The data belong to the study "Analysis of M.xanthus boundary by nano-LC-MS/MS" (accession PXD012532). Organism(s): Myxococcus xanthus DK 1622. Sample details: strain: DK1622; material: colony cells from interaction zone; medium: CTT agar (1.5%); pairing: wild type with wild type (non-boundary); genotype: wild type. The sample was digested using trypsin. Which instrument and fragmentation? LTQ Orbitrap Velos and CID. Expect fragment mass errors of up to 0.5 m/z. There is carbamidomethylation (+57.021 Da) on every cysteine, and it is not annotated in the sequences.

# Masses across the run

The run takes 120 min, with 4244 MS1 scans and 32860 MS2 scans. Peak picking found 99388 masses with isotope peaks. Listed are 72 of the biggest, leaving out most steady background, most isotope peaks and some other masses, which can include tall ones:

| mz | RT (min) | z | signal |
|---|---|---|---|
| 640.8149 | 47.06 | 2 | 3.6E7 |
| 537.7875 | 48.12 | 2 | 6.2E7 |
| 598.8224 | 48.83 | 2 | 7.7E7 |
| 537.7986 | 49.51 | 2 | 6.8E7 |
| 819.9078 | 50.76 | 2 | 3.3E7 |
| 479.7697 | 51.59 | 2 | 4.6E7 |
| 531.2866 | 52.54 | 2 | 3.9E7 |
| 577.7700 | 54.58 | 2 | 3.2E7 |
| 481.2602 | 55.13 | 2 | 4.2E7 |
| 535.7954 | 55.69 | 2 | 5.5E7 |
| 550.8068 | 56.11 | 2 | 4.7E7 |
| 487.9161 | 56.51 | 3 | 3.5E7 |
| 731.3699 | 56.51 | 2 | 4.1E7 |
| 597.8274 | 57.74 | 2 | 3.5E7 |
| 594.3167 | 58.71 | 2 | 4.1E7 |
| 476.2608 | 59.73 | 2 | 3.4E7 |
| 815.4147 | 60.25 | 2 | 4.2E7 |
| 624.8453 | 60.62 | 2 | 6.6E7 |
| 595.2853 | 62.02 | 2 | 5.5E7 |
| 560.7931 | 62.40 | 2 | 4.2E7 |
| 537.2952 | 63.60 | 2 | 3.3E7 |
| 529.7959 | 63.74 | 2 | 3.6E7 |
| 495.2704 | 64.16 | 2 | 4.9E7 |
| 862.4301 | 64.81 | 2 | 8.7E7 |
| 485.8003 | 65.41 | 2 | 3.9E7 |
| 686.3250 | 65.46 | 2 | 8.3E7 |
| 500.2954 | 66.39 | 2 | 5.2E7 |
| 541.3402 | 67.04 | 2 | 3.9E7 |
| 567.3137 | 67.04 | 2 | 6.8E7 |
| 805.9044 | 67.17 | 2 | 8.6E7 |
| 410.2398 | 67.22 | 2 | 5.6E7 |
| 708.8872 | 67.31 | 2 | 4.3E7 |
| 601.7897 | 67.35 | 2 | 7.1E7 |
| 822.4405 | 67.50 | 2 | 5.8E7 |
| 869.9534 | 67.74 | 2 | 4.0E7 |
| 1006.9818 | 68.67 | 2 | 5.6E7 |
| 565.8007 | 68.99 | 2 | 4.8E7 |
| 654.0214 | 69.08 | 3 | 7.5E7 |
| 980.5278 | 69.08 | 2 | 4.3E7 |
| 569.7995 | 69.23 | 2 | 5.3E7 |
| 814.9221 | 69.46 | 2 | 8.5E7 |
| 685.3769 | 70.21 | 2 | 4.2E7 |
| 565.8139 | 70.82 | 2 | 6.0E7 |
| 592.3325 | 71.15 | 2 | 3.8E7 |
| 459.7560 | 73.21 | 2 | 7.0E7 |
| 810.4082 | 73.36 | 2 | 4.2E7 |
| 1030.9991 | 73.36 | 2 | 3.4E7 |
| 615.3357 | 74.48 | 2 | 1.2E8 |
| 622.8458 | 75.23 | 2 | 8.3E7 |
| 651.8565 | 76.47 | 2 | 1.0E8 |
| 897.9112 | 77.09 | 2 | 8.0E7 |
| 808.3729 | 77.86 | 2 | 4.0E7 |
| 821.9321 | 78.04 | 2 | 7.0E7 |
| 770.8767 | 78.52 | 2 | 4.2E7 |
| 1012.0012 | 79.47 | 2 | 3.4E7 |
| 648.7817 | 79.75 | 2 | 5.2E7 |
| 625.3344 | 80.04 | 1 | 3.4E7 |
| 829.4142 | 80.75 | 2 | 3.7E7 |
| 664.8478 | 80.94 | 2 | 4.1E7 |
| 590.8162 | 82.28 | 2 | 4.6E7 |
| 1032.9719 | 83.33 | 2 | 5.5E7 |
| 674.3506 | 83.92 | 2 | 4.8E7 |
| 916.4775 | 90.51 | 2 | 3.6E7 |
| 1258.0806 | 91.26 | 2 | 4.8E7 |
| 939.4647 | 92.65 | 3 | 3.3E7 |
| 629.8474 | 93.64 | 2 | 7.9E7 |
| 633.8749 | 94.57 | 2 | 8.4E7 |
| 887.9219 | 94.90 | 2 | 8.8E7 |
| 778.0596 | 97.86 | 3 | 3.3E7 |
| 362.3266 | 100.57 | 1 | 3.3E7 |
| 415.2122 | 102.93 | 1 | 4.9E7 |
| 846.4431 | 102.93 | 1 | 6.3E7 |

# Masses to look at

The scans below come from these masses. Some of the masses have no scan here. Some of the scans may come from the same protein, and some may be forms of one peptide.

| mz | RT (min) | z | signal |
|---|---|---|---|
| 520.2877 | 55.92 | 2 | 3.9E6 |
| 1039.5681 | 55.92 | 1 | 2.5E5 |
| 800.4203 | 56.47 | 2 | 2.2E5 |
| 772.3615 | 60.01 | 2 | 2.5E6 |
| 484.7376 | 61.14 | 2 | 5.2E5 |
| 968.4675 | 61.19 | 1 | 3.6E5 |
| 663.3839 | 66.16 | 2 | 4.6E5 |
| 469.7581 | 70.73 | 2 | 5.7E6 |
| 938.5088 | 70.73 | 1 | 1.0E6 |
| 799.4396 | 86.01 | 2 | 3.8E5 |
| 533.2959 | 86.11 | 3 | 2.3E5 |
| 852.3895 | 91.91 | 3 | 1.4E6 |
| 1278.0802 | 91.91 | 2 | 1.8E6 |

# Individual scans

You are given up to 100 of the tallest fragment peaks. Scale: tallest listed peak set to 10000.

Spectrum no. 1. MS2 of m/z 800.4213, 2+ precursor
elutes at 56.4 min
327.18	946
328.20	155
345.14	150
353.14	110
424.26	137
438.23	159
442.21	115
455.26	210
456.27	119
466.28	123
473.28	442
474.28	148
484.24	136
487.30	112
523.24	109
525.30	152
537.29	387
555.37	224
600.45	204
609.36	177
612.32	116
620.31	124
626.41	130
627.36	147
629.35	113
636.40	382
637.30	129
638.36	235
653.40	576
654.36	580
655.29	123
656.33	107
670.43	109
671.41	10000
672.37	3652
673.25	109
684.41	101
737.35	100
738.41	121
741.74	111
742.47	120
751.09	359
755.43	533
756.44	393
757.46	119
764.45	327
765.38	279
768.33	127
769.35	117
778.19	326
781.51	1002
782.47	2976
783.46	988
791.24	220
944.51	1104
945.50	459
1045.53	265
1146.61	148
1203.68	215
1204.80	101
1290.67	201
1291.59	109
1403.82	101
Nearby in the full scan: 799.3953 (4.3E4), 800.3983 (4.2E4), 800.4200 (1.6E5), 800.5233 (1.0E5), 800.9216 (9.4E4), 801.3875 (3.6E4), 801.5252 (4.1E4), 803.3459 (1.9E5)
Annotated peaks: b6-H2O 537.29 | b6 555.37 | b7-H2O 638.36 | y15++ 751.09 | y9 944.51 | y9 isotope 945.50 | y10 1045.53 | y12 1203.68 | y12 isotope 1204.80 | y13 1290.67 | y13 isotope 1291.59
Putative IDs:
  VPLSGTTPSSAADQLR, 90%
Source protein: Polysaccharide biosynthesis/export protein (MXAN_1915, Q1DB14)

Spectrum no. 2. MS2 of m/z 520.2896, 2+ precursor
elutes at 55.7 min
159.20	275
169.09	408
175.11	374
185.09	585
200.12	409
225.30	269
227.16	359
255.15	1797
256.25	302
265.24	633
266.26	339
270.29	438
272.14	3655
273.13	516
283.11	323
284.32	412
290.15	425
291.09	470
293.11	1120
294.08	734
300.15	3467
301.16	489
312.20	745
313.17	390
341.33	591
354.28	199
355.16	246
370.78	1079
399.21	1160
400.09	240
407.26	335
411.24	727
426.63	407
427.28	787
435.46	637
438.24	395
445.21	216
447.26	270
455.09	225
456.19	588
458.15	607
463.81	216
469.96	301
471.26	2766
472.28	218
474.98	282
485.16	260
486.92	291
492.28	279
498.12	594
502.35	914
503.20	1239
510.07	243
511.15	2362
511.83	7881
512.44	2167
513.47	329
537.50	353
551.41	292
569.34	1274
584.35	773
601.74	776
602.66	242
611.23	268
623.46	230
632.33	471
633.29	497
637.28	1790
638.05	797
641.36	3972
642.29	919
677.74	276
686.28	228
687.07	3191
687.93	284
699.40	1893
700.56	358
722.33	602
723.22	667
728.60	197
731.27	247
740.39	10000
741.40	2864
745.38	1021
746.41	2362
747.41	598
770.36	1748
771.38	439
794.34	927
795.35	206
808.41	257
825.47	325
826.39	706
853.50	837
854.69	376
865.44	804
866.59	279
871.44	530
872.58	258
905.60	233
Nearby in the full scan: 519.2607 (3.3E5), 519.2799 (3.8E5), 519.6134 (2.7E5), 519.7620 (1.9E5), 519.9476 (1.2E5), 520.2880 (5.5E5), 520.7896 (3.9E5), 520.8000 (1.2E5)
Annotated peaks: y1 175.11 | a2 272.14 | b2 300.15 | y2 312.20 | y6++ 370.78 | b3 399.21 | b3 isotope 400.09 | y3 411.24 | p-H2O++ 511.15 | y5 641.36 | y5 isotope 642.29 | y6-H2O 722.33 | y6 740.39 | y6 isotope 741.40 | y7 853.50 | y7 isotope 854.69 | b7 865.44 | b7 isotope 866.59
Putative IDs:
  WLVETVHR, 99%
Source protein: Protease HtpX homolog (htpX, Q1DEU3)

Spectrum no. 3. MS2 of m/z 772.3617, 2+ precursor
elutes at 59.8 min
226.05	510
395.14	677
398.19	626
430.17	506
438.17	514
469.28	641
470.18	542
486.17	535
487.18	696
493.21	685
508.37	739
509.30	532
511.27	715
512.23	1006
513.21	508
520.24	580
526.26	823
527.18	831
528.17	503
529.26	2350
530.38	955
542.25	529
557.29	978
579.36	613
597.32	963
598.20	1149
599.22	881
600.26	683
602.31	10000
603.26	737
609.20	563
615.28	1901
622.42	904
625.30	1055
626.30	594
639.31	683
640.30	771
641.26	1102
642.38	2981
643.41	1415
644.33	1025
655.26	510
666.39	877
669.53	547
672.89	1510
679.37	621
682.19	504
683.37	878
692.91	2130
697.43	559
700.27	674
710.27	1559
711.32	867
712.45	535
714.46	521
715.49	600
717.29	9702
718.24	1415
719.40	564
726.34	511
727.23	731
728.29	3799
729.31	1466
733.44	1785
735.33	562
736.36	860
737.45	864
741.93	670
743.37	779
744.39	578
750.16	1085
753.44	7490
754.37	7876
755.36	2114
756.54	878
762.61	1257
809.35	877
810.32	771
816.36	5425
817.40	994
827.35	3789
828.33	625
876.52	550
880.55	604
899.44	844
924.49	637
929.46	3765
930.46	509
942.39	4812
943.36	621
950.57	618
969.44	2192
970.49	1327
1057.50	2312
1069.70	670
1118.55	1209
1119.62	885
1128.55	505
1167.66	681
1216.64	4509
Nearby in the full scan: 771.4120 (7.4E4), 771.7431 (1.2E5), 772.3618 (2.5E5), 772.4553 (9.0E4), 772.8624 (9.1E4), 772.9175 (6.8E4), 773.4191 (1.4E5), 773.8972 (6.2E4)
Annotated peaks: b5-H2O 398.19 | y4-H2O 430.17 | b6-H2O 469.28 | y10++ 529.26 | b7-NH3 598.20 | y6 602.31 | y6 isotope 603.26 | b7 615.28 | y14++ 679.37 | b8-H2O 710.27 | b8-H2O isotope 711.32 | y7 717.29 | y7 isotope 718.24 | b8 728.29 | b8 isotope 729.31 | b9-H2O 809.35 | y8 816.36 | y8 isotope 817.40 | b9 827.35 | b9 isotope 828.33 | y9 929.46 | y9 isotope 930.46 | b10 942.39 | b10 isotope 943.36 | y10 1057.50 | y11 1128.55
Putative IDs:
  ADDGGAQLVDPGAMAR, 99%
Source protein: Protease HtpX homolog (htpX, Q1DEU3)

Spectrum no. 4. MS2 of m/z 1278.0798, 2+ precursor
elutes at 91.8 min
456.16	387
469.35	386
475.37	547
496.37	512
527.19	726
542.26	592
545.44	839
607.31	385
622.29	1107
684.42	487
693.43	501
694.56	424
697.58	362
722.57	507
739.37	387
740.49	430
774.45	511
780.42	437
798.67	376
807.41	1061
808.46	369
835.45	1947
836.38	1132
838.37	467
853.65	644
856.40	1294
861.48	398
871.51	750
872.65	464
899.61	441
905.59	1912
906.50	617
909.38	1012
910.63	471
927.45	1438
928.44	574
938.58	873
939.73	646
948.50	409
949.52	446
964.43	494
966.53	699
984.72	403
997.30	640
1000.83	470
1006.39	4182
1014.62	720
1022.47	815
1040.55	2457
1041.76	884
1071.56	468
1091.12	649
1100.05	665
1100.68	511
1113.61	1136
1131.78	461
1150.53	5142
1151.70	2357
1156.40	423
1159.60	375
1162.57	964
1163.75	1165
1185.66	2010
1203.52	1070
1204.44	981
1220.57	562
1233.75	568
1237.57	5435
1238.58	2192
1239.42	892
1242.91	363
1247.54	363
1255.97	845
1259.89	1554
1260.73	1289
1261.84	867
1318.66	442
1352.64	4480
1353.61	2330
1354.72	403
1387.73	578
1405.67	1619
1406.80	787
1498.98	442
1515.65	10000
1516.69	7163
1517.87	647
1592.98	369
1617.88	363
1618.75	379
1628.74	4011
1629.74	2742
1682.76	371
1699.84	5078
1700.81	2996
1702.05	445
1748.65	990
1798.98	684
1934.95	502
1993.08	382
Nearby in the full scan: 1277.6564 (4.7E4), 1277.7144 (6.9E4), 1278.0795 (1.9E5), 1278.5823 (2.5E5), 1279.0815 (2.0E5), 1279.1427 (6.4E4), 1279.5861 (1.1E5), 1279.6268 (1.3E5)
Annotated peaks: y5 475.37 | b6-H2O 527.19 | b6 545.44 | y6 622.29 | y7 693.43 | b8-H2O 739.37 | y8 807.41 | y8 isotope 808.46 | b9-H2O 838.37 | b9 856.40 | b10-H2O 909.38 | b10 927.45 | b10 isotope 928.44 | y9 938.58 | y9 isotope 939.73 | y19++ 1006.39 | b11-H2O 1022.47 | b11 1040.55 | y20++ 1071.56 | y21++ 1100.05 | y11 1150.53 | y11 isotope 1151.70 | b12 1203.52 | b12 isotope 1204.44 | y12 1237.57 | y12 isotope 1238.58 | b13 1318.66 | y13 1352.64 | y13 isotope 1353.61 | b14-H2O 1387.73 | b14 1405.67 | b14 isotope 1406.80 | y14 1515.65 | y14 isotope 1516.69 | y15 1628.74 | y15 isotope 1629.74 | y16-NH3 1682.76 | y16 1699.84 | y16 isotope 1700.81 | b17 1748.65 | y17 1798.98
Putative IDs:
  DAGIGMPDVAIYDSPDMNAFATGAR, 99%
Source protein: Protease HtpX homolog (htpX, Q1DEU3)

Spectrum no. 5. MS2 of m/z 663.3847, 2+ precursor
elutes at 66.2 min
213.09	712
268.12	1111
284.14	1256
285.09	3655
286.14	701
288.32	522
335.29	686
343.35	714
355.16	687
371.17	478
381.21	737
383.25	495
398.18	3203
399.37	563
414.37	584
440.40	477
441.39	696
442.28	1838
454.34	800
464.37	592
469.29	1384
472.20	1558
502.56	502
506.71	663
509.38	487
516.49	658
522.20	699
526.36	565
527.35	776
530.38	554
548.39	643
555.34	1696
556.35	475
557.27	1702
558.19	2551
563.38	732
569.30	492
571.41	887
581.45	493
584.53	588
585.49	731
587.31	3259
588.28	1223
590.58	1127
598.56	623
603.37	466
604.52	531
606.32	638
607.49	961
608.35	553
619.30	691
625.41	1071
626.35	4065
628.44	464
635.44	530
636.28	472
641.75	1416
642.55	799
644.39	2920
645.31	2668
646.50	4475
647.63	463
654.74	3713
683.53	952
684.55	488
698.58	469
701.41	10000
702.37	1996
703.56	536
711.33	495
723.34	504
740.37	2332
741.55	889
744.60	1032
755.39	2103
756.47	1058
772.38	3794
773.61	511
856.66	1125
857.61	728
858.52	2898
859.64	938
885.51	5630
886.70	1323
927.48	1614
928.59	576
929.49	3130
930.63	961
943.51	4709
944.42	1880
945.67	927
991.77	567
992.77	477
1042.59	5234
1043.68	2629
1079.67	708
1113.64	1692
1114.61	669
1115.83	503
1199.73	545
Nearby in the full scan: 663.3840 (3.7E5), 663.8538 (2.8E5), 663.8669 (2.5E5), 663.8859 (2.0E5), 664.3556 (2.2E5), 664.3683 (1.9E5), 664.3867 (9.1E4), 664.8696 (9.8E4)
Annotated peaks: b2 213.09 | b3 284.14 | y3 335.29 | b4 383.25 | a5 442.28 | y4-H2O 454.34 | y4 472.20 | y11++ 557.27 | b6 571.41 | y5 585.49 | b12++ 590.58 | b7 628.44 | p-H2O++ 654.74 | y7 755.39 | y7 isotope 756.47 | y8 856.66 | y8 isotope 857.61 | y9 943.51 | y9 isotope 944.42 | b10 991.77 | y10 1042.59 | y10 isotope 1043.68 | y11 1113.64 | y11 isotope 1114.61
Putative IDs:
  LVAVSTGLLHGMK, 99%
Source protein: Protease HtpX homolog (htpX, Q1DEU3)

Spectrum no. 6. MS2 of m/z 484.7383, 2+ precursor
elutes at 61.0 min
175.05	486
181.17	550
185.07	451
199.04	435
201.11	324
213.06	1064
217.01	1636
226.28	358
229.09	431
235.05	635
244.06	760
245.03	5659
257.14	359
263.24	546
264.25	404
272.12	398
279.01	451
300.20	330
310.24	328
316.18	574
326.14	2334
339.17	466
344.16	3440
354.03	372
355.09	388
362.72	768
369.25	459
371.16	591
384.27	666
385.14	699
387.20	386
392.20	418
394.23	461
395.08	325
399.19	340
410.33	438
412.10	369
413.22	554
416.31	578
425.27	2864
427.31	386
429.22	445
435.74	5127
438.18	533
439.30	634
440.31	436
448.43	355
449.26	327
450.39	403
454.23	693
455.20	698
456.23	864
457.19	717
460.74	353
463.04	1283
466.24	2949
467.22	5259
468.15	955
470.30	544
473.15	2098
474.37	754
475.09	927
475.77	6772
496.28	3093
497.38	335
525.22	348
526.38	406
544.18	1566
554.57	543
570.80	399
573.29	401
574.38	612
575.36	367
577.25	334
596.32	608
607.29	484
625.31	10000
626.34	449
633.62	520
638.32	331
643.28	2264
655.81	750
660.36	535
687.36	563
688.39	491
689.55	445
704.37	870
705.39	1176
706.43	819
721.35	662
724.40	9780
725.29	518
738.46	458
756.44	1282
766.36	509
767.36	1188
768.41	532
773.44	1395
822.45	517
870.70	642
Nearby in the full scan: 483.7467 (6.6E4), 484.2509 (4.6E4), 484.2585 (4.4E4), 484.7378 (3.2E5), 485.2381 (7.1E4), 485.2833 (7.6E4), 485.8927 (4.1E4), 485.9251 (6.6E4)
Annotated peaks: y2 213.06 | a2 217.01 | b2 245.03 | a3 316.18 | y3 or b3-H2O 326.14 | b3 344.16 | y4 425.27 | b4-H2O 455.20 | b4 473.15 | p-H2O++ 475.77 | y5 496.28 | y5 isotope 497.38 | b5 544.18 | y6-H2O 607.29 | y6 625.31 | y6 isotope 626.34 | b6 643.28 | y7 724.40 | y7 isotope 725.29 | b7 756.44
Putative IDs:
  DEVEAVLGH, 99%
Source protein: Protease HtpX homolog (htpX, Q1DEU3)

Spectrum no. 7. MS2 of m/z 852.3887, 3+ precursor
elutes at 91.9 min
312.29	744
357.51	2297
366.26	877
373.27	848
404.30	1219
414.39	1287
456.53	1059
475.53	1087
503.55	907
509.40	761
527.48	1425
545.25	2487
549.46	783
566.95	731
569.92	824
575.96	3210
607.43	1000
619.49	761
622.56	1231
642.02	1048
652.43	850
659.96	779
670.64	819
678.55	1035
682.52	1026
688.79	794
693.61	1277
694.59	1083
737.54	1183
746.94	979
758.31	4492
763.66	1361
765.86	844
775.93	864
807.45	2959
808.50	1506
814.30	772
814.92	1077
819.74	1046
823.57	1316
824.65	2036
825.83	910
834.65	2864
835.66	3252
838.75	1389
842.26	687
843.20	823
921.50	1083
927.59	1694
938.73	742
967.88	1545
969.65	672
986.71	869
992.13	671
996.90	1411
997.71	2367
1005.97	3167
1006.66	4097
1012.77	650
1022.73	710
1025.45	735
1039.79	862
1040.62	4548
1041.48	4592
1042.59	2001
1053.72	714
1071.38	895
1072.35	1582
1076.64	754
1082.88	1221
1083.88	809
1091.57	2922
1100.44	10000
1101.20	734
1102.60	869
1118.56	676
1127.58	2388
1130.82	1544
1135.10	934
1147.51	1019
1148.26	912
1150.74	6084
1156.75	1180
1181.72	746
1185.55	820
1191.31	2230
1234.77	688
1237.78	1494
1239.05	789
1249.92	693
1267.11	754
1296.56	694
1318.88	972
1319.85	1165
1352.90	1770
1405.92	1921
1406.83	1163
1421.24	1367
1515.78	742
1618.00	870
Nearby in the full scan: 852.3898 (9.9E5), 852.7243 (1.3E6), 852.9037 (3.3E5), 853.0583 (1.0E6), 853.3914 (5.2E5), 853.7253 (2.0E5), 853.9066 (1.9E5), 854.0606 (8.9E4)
The same neutral mass as scan 4, at another charge and at about the same time. Shared peaks include scan 4's y8, y9, y11, y12, y13, y14, y19++ and y21++.
Annotated peaks: b4 357.51 | y4 404.30 | b5 414.39 | y5 475.53 | b6-H2O or y10++ 527.48 | b6 545.25 | y11++ 575.96 | y12++ 619.49 | y6 622.56 | b13++ 659.96 | y7 693.61 | y14++ 758.31 | y8 807.45 | y8 isotope 808.50 | y15++ 814.92 | y9-NH3 921.50 | b10 927.59 | y9 938.73 | b19++ 967.88 | y19++ 1005.97 | a11 1012.77 | b11-H2O 1022.73 | b11 1040.62 | y10 1053.72 | b21++ 1076.64 | y21++ 1100.44 | y11 1150.74 | y22++ 1156.75 | y23++ 1185.55 | b24++ 1191.31 | y12 1237.78 | b13 1318.88 | y13 1352.90 | b14 1405.92 | b14 isotope 1406.83 | y14 1515.78 | b16 1618.00
Putative IDs:
  DAGIGMPDVAIYDSPDMNAFATGAR, 99%
Source protein: Protease HtpX homolog (htpX, Q1DEU3)

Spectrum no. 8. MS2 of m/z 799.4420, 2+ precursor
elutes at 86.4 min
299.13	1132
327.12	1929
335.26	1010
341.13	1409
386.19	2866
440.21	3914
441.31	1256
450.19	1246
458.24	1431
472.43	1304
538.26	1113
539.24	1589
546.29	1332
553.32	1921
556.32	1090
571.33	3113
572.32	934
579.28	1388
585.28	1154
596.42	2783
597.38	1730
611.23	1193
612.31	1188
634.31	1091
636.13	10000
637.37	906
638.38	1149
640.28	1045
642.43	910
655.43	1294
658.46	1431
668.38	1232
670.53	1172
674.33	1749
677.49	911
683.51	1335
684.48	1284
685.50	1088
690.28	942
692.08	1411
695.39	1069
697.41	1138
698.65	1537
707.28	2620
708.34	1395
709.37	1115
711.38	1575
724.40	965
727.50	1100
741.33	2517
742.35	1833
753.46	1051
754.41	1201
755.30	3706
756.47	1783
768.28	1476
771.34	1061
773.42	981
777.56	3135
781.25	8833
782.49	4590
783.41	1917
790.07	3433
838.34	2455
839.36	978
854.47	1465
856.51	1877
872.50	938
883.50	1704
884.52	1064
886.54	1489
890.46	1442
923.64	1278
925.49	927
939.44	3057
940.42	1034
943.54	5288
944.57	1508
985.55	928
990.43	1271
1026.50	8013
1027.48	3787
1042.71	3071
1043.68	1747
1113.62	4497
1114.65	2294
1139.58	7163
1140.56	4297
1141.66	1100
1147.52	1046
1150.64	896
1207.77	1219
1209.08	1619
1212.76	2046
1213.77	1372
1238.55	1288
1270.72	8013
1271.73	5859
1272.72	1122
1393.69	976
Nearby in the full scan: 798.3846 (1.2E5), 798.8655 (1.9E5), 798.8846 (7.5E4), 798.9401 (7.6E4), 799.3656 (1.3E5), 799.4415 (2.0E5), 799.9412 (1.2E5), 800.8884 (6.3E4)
Against scan 5, this peptide measures about 272.11 Da heavier. The peaks in common include that scan's y3, y5, y7, y8, y9, y10 and y11. Shifted by that mass: scan 5's b3 to 556.32 (b6 here), b4 to 655.43 (b7 here).
Annotated peaks: y3 335.26 | b4 386.19 | y9++ or y4 472.43 | b6-H2O 538.26 | b6-NH3 539.24 | b6 556.32 | y5 585.28 | b7-NH3 638.38 | b7 655.43 | b8-H2O 724.40 | y7 755.30 | y7 isotope 756.47 | p-H2O++ 790.07 | y8 856.51 | b10-NH3 883.50 | b10-NH3 isotope 884.52 | y9-H2O 925.49 | y9 943.54 | y9 isotope 944.57 | y10 1042.71 | y10 isotope 1043.68 | y11 1113.62 | y11 isotope 1114.65 | y12 1212.76 | y12 isotope 1213.77
Putative IDs:
  NSALVAVSTGLLHGMK, 99%
Source protein: Protease HtpX homolog (htpX, Q1DEU3)

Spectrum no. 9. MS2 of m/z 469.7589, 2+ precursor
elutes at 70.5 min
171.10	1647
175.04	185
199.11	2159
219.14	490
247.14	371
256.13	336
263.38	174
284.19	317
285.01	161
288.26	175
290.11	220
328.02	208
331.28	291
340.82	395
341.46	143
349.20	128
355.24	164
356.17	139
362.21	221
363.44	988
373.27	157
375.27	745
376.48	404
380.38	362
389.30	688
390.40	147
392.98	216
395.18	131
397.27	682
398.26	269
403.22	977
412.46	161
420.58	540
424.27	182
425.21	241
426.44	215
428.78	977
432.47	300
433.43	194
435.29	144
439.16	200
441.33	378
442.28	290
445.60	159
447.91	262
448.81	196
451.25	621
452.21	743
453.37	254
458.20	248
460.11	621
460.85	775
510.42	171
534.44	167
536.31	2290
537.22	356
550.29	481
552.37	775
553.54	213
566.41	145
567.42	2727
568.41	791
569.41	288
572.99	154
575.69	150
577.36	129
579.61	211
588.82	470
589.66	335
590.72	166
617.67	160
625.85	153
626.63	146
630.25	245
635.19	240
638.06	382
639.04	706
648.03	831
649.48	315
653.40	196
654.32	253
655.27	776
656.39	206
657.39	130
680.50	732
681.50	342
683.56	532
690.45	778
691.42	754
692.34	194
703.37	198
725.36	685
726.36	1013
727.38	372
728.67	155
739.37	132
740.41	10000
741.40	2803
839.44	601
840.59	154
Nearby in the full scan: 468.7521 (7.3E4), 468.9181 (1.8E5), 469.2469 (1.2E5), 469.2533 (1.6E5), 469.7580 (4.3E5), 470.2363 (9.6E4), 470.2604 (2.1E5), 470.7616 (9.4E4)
Annotated peaks: a2 171.10 | b2 199.11 | b3 256.13 | y2 290.11 | y3 389.30 | y3 isotope 390.40 | b4 403.22 | y4 536.31 | y4 isotope 537.22 | b5 550.29 | b6 649.48 | y6 740.41 | y6 isotope 741.40 | y7 839.44 | y7 isotope 840.59
Putative IDs:
  VVGFFVDR, 99%
Source protein: Protease HtpX homolog (htpX, Q1DEU3)

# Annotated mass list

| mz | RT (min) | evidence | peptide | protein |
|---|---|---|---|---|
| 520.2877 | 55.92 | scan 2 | WLVETVHR | htpX |
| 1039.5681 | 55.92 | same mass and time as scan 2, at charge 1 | WLVETVHR | htpX |
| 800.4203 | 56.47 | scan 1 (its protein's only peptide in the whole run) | VPLSGTTPSSAADQLR | Polysaccharide biosynthesis/export protein (Q1DB14) (rests on one peptide) |
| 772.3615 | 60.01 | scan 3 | ADDGGAQLVDPGAMAR | htpX |
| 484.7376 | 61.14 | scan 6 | DEVEAVLGH | htpX |
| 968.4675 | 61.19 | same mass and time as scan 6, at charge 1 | DEVEAVLGH | htpX |
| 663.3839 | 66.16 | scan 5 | LVAVSTGLLHGMK | htpX |
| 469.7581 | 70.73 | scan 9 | VVGFFVDR | htpX |
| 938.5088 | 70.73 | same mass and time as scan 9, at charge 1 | VVGFFVDR | htpX |
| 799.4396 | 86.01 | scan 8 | NSALVAVSTGLLHGMK | htpX |
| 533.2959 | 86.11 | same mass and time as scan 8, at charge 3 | NSALVAVSTGLLHGMK | htpX |
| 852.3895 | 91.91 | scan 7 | DAGIGMPDVAIYDSPDMNAFATGAR | htpX |
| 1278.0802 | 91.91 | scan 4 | DAGIGMPDVAIYDSPDMNAFATGAR | htpX |

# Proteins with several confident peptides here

- Scans 2, 3, 4, 5, 6, 7, 8 and 9: 7 peptides of Protease HtpX homolog (htpX, Q1DEU3). These scans cover residues 90-97, 101-125, 127-142, 144-152, 182-189 and 237-252 of its 305 residues.